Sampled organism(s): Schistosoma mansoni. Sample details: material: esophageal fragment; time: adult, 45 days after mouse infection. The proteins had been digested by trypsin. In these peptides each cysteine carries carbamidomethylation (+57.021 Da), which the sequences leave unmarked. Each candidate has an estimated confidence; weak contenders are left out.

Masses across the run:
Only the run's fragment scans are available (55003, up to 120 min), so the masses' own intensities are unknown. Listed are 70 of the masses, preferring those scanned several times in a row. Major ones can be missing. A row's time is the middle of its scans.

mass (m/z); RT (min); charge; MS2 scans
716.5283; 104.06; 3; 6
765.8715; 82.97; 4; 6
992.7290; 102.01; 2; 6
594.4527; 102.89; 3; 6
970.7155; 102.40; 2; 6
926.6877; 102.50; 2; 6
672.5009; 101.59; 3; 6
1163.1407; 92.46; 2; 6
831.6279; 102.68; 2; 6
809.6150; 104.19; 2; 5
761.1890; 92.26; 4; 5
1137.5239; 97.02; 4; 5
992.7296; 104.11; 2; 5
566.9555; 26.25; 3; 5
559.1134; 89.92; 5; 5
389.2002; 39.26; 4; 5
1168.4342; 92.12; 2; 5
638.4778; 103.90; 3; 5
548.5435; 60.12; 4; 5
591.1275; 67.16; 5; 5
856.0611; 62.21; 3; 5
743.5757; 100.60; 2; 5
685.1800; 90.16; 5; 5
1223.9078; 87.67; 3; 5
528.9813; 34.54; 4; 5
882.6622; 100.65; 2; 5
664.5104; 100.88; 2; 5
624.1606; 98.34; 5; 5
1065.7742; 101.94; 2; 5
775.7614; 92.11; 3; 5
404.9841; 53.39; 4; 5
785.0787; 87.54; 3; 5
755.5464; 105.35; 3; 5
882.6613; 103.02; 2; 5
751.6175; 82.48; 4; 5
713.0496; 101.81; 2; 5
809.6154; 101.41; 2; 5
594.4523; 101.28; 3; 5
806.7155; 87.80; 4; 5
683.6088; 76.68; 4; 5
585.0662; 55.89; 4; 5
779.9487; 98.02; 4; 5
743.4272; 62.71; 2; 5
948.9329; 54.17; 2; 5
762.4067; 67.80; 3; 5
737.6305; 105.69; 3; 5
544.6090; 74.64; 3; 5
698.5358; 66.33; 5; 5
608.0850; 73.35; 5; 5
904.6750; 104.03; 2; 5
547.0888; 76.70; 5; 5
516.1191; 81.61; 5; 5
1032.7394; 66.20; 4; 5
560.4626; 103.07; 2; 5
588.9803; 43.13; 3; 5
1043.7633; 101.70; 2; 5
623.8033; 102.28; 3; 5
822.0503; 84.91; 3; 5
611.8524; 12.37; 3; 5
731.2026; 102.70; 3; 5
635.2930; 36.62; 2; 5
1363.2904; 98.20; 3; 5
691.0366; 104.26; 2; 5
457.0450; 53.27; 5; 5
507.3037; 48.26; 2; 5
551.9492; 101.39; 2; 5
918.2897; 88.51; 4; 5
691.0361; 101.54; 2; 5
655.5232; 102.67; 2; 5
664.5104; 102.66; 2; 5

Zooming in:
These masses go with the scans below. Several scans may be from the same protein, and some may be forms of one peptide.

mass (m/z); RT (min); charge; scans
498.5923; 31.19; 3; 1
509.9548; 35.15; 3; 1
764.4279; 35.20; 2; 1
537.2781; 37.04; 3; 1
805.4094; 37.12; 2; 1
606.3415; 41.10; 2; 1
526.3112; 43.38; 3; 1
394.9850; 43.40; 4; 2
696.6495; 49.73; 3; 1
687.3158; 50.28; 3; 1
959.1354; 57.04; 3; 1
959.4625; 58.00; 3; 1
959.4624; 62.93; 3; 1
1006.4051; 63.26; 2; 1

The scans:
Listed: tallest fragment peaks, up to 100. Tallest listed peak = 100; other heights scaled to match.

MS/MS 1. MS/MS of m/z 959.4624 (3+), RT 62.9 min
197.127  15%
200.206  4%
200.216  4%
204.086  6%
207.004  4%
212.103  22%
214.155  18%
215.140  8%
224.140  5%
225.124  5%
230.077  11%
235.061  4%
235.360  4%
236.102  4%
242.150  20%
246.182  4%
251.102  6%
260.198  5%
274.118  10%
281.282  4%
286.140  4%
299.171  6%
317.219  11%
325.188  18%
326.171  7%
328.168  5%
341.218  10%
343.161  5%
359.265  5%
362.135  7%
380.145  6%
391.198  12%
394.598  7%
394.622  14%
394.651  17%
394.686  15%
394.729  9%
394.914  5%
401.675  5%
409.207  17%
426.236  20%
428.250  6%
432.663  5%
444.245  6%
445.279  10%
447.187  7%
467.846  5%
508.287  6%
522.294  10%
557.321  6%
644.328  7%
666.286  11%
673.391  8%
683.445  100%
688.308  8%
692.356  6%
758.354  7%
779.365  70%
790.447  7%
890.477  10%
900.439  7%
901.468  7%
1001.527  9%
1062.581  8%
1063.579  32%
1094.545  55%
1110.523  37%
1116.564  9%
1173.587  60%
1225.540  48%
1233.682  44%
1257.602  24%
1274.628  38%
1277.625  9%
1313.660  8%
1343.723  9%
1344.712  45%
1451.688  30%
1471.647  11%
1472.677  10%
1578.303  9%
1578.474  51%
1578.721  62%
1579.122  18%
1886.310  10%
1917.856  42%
Assignments: 230.08: b2; 260.20: y2; 299.17: internal-IQG; 317.22: y3; 343.16: b3; 362.14: internal-DYT-H2O; 380.15: internal-DYT; 428.25: y4-NH3; 445.28: y4; 447.19: internal-PYAD; 666.29: b6; 673.39: y6; 779.37: b7; 901.47: y8; 1110.52: b10; 1116.56: y10; 1173.59: y11; 1225.54: b11; 1257.60: y12-NH3; 1274.63: y12; 1471.65: b13-H2O
Matches: {"NN(deam)LADHLPYADYTLTGTNNNDIQGIK": 0.65, "N(deam)NLADHLPYADYTLTGTNNNDIQGIK": 0.30}

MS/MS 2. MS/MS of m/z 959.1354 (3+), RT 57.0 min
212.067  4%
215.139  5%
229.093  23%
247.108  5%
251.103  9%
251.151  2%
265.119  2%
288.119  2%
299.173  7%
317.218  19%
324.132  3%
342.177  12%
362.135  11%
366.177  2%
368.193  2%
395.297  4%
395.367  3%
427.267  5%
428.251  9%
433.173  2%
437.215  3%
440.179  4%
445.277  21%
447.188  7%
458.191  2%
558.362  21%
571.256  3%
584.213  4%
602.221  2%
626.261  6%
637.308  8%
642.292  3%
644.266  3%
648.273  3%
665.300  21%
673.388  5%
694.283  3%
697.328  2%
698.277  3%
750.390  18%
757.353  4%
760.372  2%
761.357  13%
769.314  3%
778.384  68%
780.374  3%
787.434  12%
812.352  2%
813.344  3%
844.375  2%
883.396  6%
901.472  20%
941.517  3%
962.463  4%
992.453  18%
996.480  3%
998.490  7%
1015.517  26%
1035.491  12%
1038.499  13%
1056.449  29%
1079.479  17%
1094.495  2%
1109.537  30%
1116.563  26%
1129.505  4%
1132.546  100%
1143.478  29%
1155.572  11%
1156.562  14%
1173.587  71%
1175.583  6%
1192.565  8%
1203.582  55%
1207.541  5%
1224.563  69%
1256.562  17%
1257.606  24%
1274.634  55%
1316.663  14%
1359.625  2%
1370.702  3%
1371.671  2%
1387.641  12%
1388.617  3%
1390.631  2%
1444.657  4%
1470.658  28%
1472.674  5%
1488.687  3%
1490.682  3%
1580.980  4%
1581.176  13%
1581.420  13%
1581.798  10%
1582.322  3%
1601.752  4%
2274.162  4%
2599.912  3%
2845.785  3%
Assignments: 212.07: b2-NH3; 215.14: internal-TL; 229.09: b2; 247.11: internal-YT-H2O; 251.15: internal-HL; 265.12: internal-YT; 299.17: internal-NLA; 317.22: y3; 324.13: internal-ADH; 342.18: b3; 366.18: internal-DHL; 427.27: y4-H2O; 428.25: y4-NH3; 437.22: internal-LADH; 445.28: y4; 447.19: internal-PYAD; 558.36: y5; 637.31: a6; 648.27: b6-NH3; 665.30: b6; 673.39: y6; 750.39: a7; 760.37: b7-H2O; 761.36: b7-NH3; 778.38: b7; 787.43: y7; 901.47: y8; 998.49: y9-NH3; 1015.52: y9; 1038.50: b9; 1109.54: b10; 1116.56: y10; 1155.57: y11-H2O; 1156.56: y11-NH3; 1173.59: y11; 1207.54: b11-NH3; 1224.56: b11; 1257.61: y12-NH3; 1274.63: y12; 1370.70: y13-NH3; 1470.66: b13-H2O; 1488.69: b13; 1601.75: b14
Matches: {"NNLADHLPYADYTLTGTNNNDIQGIK": 0.99}

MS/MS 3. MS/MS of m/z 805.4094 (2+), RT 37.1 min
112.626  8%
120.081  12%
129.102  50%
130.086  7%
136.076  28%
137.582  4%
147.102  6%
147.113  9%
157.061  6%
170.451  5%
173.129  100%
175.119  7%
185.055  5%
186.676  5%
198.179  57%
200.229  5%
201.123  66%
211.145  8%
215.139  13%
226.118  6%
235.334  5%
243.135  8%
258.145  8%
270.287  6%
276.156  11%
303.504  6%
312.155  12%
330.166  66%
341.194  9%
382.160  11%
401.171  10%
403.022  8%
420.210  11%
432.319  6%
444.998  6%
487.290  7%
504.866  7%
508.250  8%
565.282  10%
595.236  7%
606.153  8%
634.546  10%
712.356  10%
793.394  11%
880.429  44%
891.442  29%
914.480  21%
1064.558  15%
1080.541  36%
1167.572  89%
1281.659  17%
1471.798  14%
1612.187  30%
Assignments: 129.10: y1-H2O; 130.09: y1-NH3; 147.11: y1; 173.13: a2; 201.12: b2; 215.14: internal-IE-CO; 243.14: internal-IE; 312.16: b3-H2O; 330.17: b3; 341.19: y3; 565.28: y5; 793.39: y7; 880.43: y8; 1080.54: y10; 1167.57: y11
Matches: {"SIEISSLSDLHSHGK": 0.99}

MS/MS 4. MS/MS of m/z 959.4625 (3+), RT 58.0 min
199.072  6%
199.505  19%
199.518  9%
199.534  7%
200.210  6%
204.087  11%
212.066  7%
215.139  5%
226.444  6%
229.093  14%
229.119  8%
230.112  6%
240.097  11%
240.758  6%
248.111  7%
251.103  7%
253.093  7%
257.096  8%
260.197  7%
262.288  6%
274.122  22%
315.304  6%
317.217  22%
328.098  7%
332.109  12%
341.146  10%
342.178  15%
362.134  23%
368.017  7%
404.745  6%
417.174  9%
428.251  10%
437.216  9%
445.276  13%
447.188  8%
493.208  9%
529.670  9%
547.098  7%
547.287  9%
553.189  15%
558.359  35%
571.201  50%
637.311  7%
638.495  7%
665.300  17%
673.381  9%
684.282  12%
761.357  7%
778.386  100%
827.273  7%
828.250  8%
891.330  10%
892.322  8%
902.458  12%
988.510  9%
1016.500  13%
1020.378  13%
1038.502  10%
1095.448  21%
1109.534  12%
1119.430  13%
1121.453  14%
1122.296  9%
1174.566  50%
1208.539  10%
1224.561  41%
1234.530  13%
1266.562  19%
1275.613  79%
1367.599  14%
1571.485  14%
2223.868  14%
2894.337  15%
Relative to scan 2, this peptide measures about 0.98 Da heavier. The peaks in common include scan 2's b7, b9, b10, b11, y3, y4, y5 and y6. Shifted by that mass: scan 2's y8 to 902.46, y9 to 1016.50, y11 to 1174.57, y12 to 1275.61.
Assignments: 212.07: b2-NH3; 215.14: internal-TL; 229.09: b2; 229.12: internal-DI; 253.09: internal-DH; 260.20: y2; 317.22: y3; 342.18: b3; 428.25: y4-NH3; 437.22: internal-LADH; 445.28: y4; 447.19: internal-PYAD; 558.36: y5; 665.30: b6; 673.38: y6; 761.36: b7-NH3; 778.39: b7; 902.46: y8; 1016.50: y9; 1038.50: b9; 1109.53: b10; 1174.57: y11; 1224.56: b11; 1275.61: y12
Matches: {"NNLADHLPYADYTLTGTNNN(deam)DIQGIK": 0.55, "NNLADHLPYADYTLTGTNN(deam)NDIQGIK": 0.40}

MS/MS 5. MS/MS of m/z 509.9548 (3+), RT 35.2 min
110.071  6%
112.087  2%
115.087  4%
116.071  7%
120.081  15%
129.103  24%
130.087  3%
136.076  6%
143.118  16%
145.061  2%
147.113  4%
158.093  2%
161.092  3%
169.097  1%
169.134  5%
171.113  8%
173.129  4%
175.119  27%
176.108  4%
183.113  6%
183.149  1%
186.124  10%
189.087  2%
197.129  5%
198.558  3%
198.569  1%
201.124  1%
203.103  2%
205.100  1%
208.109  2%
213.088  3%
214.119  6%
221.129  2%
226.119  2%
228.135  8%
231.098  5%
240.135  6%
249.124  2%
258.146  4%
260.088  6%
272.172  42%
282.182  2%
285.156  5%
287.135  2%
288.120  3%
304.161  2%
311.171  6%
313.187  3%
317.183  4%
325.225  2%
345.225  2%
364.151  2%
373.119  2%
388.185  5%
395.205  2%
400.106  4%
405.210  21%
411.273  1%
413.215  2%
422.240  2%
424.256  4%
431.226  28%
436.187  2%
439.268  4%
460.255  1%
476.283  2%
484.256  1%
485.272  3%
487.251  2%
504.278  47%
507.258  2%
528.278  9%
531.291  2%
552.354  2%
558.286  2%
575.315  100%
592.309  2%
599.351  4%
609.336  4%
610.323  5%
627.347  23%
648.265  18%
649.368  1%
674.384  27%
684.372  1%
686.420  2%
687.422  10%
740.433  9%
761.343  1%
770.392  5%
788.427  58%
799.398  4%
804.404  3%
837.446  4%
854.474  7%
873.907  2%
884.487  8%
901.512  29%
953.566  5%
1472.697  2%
Assignments: 112.09: R-NH3 immonium; 143.12: internal-VA-CO; 158.09: y1-NH3; 161.09: a2; 169.13: internal-PV-CO; 171.11: internal-VA; 173.13: internal-VT-CO; 175.12: y1; 183.11: internal-VT-H2O; 186.12: internal-NV-CO; 189.09: b2; 197.13: internal-PV; 201.12: internal-VT; 203.10: internal-TE-CO; 213.09: internal-TE-H2O; 214.12: internal-NV; 228.14: internal-IN; 231.10: internal-TE; 285.16: internal-NVA; 287.14: y2-NH3; 304.16: y2; 311.17: internal-NPV; 317.18: b3; 388.19: y3-NH3; 405.21: y3; 413.22: b4-H2O; 424.26: internal-NPVI; 431.23: b4; 439.27: internal-KNPV; 487.25: y4-NH3; 504.28: y4; 528.28: b5; 558.29: y5-NH3; 575.32: y5; 599.35: a6; 609.34: b6-H2O; 610.32: b6-NH3; 627.35: b6; 674.38: y6; 740.43: b7; 788.43: y7; 837.45: b8-NH3; 854.47: b8; 884.49: y8-NH3; 901.51: y8
Matches: {"STKNPVINVAVTER": 0.99}

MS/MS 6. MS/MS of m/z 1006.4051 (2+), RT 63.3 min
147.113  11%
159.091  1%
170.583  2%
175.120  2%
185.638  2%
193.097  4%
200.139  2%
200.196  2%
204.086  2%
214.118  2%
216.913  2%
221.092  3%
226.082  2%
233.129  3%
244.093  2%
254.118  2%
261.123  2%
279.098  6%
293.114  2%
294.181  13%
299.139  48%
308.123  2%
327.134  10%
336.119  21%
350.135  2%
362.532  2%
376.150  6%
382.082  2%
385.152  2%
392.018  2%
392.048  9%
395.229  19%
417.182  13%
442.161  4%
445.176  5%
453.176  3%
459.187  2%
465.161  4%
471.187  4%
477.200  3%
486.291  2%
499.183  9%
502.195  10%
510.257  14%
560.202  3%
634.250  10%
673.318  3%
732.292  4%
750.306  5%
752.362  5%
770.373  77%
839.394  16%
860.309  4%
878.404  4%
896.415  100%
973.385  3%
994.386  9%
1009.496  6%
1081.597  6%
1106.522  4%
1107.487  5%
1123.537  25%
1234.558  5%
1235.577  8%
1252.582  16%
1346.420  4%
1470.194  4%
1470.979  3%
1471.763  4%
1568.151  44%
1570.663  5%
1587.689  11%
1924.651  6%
Assignments: 147.11: y1; 193.10: internal-GY-CO; 221.09: internal-GY; 226.08: internal-EN-H2O; 233.13: internal-PY-CO; 244.09: internal-EN; 261.12: internal-PY; 279.10: internal-YD; 293.11: internal-YE; 294.18: y2; 299.14: a2; 327.13: b2; 336.12: internal-YDG; 350.14: internal-GYE; 376.15: internal-PYD; 395.23: y3; 442.16: b3; 465.16: internal-DGYE; 471.19: a4; 477.20: internal-PYDT; 499.18: b4; 510.26: y4; 673.32: y5; 752.36: y6-H2O; 770.37: y6; 839.39: y7-H3PO4; 896.42: y8-H3PO4; 994.39: y8; 1009.50: y9-H3PO4; 1107.49: y9; 1123.54: y10-H3PO4; 1252.58: y11-H3PO4; 1587.69: y14-H3PO4
Matches: {"YYDGYENIGS(ph)PYDTFK": 0.99}

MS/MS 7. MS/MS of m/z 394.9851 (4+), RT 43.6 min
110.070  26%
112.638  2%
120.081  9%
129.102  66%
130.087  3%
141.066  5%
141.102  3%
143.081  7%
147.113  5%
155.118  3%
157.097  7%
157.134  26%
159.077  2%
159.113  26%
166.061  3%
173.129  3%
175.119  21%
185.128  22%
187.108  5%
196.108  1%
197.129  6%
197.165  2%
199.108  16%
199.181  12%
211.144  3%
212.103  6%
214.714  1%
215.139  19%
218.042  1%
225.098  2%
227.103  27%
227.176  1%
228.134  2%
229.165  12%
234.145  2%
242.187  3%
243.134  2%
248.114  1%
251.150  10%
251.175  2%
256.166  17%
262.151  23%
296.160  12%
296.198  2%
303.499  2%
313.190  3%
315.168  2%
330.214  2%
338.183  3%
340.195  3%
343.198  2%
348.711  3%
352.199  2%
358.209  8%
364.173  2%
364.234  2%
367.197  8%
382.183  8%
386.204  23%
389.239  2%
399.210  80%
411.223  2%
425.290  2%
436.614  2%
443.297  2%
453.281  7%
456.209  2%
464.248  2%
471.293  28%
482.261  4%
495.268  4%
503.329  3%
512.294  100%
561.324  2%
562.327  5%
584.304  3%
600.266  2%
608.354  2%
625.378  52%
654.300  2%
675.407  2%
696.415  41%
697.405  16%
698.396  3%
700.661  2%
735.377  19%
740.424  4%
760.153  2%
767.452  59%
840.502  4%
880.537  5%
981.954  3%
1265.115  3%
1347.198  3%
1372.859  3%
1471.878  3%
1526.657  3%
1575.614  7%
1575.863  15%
Assignments: 110.07: H immonium; 141.07: internal-GT-H2O; 141.10: b3-H2O(2+); 143.08: internal-AA; 157.13: internal-IA-CO; 159.08: internal-GT; 175.12: y1; 185.13: internal-IA; 199.11: internal-PE-CO; 199.18: internal-II-CO; 215.14: internal-EI-CO; 225.10: internal-HS; 227.10: internal-PE; 227.18: internal-II; 242.19: b2; 243.13: internal-EI; 251.15: internal-IH; 256.17: internal-IAA; 262.15: y2; 313.19: y5(2+); 338.18: internal-IHS; 340.20: b7-H2O(2+); 348.71: y6(2+); 358.21: internal-KGTA; 364.23: internal-IIH; 382.18: y3-NH3; 399.21: y3; 411.22: internal-APEI; 443.30: a5; 453.28: b5-H2O; 471.29: b5; 482.26: internal-PEIAA; 495.27: y4-NH3; 512.29: y4; 608.35: y5-NH3; 625.38: y5; 696.42: y6; 767.45: y7; 880.54: y8
Matches: {"LKGTAPEIAAIIHSR": 0.99}

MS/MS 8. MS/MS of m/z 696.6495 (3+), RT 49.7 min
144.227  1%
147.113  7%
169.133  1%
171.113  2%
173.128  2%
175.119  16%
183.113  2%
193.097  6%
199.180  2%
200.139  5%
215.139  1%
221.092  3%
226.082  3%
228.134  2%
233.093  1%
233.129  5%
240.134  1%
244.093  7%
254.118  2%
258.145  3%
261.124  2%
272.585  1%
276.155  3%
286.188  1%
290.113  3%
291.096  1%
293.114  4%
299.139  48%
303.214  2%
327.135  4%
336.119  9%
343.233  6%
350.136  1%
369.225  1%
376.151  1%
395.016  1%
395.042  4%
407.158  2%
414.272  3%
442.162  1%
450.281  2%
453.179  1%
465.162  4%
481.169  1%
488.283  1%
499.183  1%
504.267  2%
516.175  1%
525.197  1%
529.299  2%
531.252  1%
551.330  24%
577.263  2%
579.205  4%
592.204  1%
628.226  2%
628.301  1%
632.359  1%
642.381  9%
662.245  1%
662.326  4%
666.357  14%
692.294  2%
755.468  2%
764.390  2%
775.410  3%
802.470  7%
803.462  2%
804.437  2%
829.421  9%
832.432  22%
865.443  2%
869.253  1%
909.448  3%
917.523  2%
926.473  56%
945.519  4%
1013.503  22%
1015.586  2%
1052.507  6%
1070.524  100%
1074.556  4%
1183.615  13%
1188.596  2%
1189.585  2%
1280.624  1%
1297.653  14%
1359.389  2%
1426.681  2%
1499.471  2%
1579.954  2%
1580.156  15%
Against scan 6, this peptide measures about 76.13 Da heavier. The peaks in common include scan 6's b2, b3 and b4. Shifted by that mass: that scan's y8 to 1070.52 (y9 here), y9 to 1183.62 (y10 here).
Assignments: 171.11: internal-IG; 175.12: y1; 193.10: internal-GY-CO; 200.14: internal-NI-CO; 221.09: internal-GY; 226.08: internal-EN-H2O; 228.13: internal-NI; 233.13: internal-PY-CO; 240.13: internal-IGS-H2O; 244.09: internal-EN; 258.15: internal-IGS; 261.12: internal-PY; 286.19: y2-NH3; 293.11: internal-YE; 299.14: a2; 303.21: y2; 327.14: b2; 336.12: internal-YDG; 350.14: internal-GYE; 376.15: internal-PYD; 407.16: internal-YEN; 442.16: b3; 450.28: y3; 465.16: internal-DGYE; 481.17: b4-H2O; 499.18: b4; 551.33: y4; 662.25: b5; 666.36: y5; 829.42: y6; 909.45: y7-NH3; 926.47: y7; 1013.50: y8; 1052.51: y9-H2O; 1070.52: y9; 1183.62: y10; 1280.62: y11-NH3; 1297.65: y11
Matches: {"YYDGYENIGSPYDTFKR": 0.99}

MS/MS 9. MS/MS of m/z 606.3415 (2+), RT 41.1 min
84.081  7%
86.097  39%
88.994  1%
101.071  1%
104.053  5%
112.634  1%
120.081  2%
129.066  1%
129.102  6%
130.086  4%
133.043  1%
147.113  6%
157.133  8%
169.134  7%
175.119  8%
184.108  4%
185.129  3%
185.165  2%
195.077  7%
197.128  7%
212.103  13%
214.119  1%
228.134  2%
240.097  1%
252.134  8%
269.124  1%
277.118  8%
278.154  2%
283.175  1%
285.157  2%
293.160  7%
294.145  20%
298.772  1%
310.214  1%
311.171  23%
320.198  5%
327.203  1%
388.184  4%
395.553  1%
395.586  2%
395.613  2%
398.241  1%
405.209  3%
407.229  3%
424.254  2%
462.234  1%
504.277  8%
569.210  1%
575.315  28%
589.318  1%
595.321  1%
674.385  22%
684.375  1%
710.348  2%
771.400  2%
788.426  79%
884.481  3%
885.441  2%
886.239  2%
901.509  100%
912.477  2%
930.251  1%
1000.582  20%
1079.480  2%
Against scan 5, the neutral mass is about 316.17 Da lighter. Recurring here: that scan's y1, y3, y4, y5, y6, y7 and y8. Shifted by that mass: that scan's b5 to 212.10 (b2 here), b6 to 311.17 (b3 here), b7 to 424.25 (b4 here).
Assignments: 86.10: L/I immonium; 169.13: internal-PV-CO; 175.12: y1; 184.11: a2; 195.08: b2-NH3; 197.13: internal-PV; 212.10: b2; 214.12: internal-NV; 228.13: internal-IN; 283.18: a3; 285.16: internal-NVA; 293.16: b3-H2O; 294.15: b3-NH3; 310.21: internal-PVI; 311.17: b3; 327.20: internal-VIN; 388.18: y3-NH3; 398.24: internal-INVA; 405.21: y3; 407.23: b4-NH3; 424.25: b4; 504.28: y4; 575.32: y5; 674.39: y6; 771.40: y7-NH3; 788.43: y7; 884.48: y8-NH3; 901.51: y8; 1000.58: y9
Matches: {"NPVINVAVTER": 0.99}

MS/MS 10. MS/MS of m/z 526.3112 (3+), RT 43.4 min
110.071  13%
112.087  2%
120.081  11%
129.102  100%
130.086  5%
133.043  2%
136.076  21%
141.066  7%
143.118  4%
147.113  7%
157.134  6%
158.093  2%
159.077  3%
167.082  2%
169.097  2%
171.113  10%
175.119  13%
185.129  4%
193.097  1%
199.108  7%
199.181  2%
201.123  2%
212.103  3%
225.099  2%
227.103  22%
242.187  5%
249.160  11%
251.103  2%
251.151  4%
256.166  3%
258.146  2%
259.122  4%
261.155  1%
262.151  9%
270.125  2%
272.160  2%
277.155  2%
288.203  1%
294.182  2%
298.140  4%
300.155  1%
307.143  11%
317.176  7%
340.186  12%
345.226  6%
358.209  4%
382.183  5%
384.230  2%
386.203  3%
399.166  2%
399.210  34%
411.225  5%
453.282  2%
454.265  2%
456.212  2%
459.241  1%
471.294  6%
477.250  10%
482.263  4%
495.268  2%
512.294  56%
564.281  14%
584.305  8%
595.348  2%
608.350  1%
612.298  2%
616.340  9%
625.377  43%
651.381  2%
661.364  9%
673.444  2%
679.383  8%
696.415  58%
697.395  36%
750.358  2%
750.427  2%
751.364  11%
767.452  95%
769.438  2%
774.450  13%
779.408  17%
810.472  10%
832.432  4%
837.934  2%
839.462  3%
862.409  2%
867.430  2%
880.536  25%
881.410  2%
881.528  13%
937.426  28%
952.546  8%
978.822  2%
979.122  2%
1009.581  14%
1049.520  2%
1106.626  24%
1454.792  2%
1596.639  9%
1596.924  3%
Same neutral mass as scan 7, in a different charge state and at about the same time. Shared peaks include scan 7's y1, y2, y3, y4, y5, y6, y7 and y8.
Assignments: 110.07: H immonium; 112.09: R-NH3 immonium; 141.07: internal-GT-H2O; 157.13: internal-IA-CO; 158.09: y1-NH3; 159.08: internal-GT; 169.10: internal-AP; 175.12: y1; 185.13: internal-IA; 199.11: internal-PE-CO; 225.10: internal-HS; 227.10: internal-PE; 242.19: b2; 251.15: internal-IH; 256.17: internal-IAA; 262.15: y2; 298.14: internal-APE; 340.19: internal-PEI; 358.21: internal-KGTA; 382.18: y3-NH3; 384.23: y7(2+); 399.21: y3; 411.23: internal-APEI; 453.28: b5-H2O; 454.27: b5-NH3; 471.29: b5; 482.26: internal-PEIAA; 495.27: y4-NH3; 512.29: y4; 595.35: internal-PEIAAI; 608.35: y5-NH3; 625.38: y5; 679.38: b7-H2O; 696.42: y6; 697.40: b7; 750.43: y7-NH3; 767.45: y7; 810.47: b8; 880.54: y8; 952.55: b10; 1009.58: y9; 1106.63: y10
Matches: {"LKGTAPEIAAIIHSR": 0.98}

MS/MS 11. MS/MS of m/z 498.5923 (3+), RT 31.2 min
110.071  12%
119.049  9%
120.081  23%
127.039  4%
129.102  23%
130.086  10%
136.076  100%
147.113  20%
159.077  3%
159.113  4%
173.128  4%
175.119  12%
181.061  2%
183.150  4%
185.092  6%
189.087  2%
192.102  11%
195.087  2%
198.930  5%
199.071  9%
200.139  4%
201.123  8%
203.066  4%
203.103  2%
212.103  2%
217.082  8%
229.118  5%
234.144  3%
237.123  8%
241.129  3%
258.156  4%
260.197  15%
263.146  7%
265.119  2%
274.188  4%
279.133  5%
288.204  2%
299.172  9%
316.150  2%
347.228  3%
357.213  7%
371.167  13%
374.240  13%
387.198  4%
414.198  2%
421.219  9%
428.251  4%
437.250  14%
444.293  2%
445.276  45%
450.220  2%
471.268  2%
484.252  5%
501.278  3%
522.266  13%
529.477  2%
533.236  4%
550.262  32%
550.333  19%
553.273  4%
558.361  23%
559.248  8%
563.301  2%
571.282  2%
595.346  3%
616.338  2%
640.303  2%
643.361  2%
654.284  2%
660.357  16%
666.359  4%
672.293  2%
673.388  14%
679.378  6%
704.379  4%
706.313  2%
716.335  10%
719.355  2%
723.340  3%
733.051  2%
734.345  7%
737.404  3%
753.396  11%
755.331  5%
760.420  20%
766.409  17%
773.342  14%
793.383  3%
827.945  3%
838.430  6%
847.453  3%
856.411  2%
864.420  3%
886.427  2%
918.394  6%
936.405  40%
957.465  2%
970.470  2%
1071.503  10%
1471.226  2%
Assignments: 129.10: y1-H2O; 130.09: y1-NH3; 136.08: Y immonium; 147.11: y1; 185.09: internal-PS; 201.12: internal-DI-CO; 203.07: internal-SD; 229.12: internal-DI; 237.12: a2; 258.16: internal-TR; 260.20: y2; 265.12: b2; 299.17: internal-IAN; 316.15: internal-SDI; 357.21: y3-NH3; 374.24: y3; 387.20: internal-TRE; 414.20: internal-DIAN; 421.22: b3; 428.25: y4-NH3; 445.28: y4; 484.25: internal-TREP; 522.27: a4; 533.24: b4-NH3; 550.26: b4; 558.36: y5; 673.39: y6; 716.34: b6-H2O; 734.35: b6; 760.42: y7; 847.45: y8; 918.39: b8-H2O; 936.41: b8
Matches: {"YTREPSSDIANLK": 0.99}

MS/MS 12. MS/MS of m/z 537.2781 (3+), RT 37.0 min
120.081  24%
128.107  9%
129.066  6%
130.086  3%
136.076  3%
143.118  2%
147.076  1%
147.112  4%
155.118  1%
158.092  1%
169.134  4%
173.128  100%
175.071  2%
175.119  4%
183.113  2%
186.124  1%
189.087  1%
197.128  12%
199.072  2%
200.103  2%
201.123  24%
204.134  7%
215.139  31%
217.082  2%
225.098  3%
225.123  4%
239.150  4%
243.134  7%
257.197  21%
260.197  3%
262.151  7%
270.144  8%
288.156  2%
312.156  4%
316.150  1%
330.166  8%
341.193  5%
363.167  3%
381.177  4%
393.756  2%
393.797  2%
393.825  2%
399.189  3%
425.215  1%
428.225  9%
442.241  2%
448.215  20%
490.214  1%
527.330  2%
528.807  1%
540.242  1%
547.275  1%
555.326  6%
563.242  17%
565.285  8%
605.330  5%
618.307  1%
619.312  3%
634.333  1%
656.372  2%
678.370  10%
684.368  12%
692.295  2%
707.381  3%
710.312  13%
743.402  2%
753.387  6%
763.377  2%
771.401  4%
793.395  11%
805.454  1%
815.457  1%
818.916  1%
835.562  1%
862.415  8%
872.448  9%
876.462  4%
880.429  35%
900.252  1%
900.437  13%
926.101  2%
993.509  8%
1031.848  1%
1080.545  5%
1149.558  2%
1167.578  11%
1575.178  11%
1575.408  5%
The same neutral mass as scan 3, at another charge and at about the same time. The peaks in common include that scan's b3, y1, y3, y5, y7, y8, y10 and y11.
Assignments: 130.09: y1-NH3; 147.08: internal-SS-CO; 147.11: y1; 173.13: a2; 175.07: internal-SS; 183.11: b2-H2O; 186.12: y2-H2O; 201.12: b2; 204.13: y2; 215.14: internal-IE-CO; 225.10: internal-HS; 225.12: internal-IE-H2O; 243.13: internal-IE; 270.14: internal-ISS-H2O; 288.16: internal-ISS; 312.16: b3-H2O; 316.15: internal-LSD; 330.17: b3; 341.19: y3; 428.23: y4; 547.28: y5-H2O; 565.29: y5; 678.37: y6; 753.39: y14-NH3(2+); 793.40: y7; 862.42: y8-H2O; 880.43: y8; 993.51: y9; 1080.55: y10; 1149.56: y11-H2O; 1167.58: y11
Matches: {"SIEISSLSDLHSHGK": 0.99}

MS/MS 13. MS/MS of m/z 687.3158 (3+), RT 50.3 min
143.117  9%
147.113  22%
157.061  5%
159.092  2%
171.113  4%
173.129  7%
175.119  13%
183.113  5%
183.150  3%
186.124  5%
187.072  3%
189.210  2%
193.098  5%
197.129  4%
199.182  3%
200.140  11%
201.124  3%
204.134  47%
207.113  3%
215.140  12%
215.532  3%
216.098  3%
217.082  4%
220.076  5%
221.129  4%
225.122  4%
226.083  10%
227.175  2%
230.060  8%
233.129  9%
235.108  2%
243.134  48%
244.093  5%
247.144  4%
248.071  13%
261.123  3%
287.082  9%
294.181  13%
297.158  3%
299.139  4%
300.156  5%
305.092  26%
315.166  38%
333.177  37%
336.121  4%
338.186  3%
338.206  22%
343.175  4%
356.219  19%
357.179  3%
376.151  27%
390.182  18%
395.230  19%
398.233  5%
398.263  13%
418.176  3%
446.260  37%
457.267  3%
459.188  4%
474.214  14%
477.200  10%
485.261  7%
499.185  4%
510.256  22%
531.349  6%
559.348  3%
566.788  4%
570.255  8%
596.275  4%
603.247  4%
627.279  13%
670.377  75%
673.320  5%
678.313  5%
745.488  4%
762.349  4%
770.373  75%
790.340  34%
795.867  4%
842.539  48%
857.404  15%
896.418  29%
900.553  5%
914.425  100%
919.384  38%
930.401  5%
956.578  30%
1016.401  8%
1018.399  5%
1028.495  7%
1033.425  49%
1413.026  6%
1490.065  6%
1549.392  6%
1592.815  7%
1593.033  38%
Compared with scan 6, the neutral mass is about 48.13 Da heavier. Shared peaks include that scan's y1, y2, y3, y4, y5 and y6.
Assignments: 147.11: y1; 294.18: y2; 336.12: internal-YDG; 357.18: internal-ENI; 376.15: internal-PYD; 395.23: y3; 477.20: internal-PYDT; 499.19: internal-YYDG; 510.26: y4; 570.26: b4; 627.28: b5; 673.32: y5; 762.35: a6; 770.37: y6; 790.34: b6; 857.40: y7; 896.42: y8-H2O; 914.43: y8; 919.38: b7; 1016.40: b8-NH3; 1033.43: b8
Matches: {"KYYDGYENIGSPYDTFK": 0.99}
Probable co-eluting peptide: CSGINPTIALTVK (2+), giving 248.07: b2; 305.09: b3; 418.18: b4; 531.35: y5; 842.54: y8; 956.58: y9

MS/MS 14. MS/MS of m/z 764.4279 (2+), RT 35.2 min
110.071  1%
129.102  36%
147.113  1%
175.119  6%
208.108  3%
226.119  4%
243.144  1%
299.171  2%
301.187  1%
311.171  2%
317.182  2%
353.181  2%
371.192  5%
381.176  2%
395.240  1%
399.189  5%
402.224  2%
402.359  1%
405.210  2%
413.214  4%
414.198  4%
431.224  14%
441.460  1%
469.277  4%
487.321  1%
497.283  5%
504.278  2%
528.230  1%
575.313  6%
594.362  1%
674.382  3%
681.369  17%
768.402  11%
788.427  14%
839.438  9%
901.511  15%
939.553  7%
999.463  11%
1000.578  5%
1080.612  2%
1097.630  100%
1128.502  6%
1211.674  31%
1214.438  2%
Same neutral mass as scan 5, at another charge and at about the same time. The peaks in common include that scan's b4, y1, y3, y4, y5, y6, y7 and y8.
Assignments: 175.12: y1; 243.14: internal-KN; 299.17: b3-H2O; 311.17: internal-NPV; 317.18: b3; 405.21: y3; 413.21: b4-H2O; 414.20: b4-NH3; 431.22: b4; 504.28: y4; 575.31: y5; 594.36: internal-PVINVA; 674.38: y6; 788.43: y7; 901.51: y8; 1000.58: y9; 1080.61: y10-NH3; 1097.63: y10; 1211.67: y11
Matches: {"STKNPVINVAVTER": 0.99}

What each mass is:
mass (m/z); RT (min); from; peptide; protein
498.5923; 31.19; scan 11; YTREPSSDIANLK; Galectin domain-containing protein (A0A3Q0KNB5)
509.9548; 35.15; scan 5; STKNPVINVAVTER; Galectin domain-containing protein (A0A3Q0KNB5)
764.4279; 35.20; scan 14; STKNPVINVAVTER; Galectin domain-containing protein (A0A3Q0KNB5)
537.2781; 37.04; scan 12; SIEISSLSDLHSHGK; Galectin domain-containing protein (A0A3Q0KNB5)
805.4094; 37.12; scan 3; SIEISSLSDLHSHGK; Galectin domain-containing protein (A0A3Q0KNB5)
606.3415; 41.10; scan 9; NPVINVAVTER; Galectin domain-containing protein (A0A3Q0KNB5)
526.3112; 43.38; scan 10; LKGTAPEIAAIIHSR; Galectin domain-containing protein (A0A3Q0KNB5)
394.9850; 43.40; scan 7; LKGTAPEIAAIIHSR; Galectin domain-containing protein (A0A3Q0KNB5)
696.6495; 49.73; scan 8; YYDGYENIGSPYDTFKR; Galectin domain-containing protein (A0A3Q0KNB5)
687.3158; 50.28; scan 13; KYYDGYENIGSPYDTFK; Galectin domain-containing protein (A0A3Q0KNB5)
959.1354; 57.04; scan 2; NNLADHLPYADYTLTGTNNNDIQGIK; Galectin domain-containing protein (A0A3Q0KNB5)
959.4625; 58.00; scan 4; NNLADHLPYADYTLTGTNNN(deam)DIQGIK (site uncertain); Galectin domain-containing protein (A0A3Q0KNB5)
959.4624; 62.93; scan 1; NN(deam)LADHLPYADYTLTGTNNNDIQGIK (site uncertain); Galectin domain-containing protein (A0A3Q0KNB5)
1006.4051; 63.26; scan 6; YYDGYENIGS(ph)PYDTFK; Galectin domain-containing protein (A0A3Q0KNB5)

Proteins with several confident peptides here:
- Scans 1, 2, 3, 4, 5, 6, 7, 8, 9, 10, 11, 12, 13 and 14: 9 peptides of Galectin domain-containing protein (A0A3Q0KNB5). These scans cover residues 437-450, 499-516, 525-539, 588-615 and 664-689 of its 1156 residues.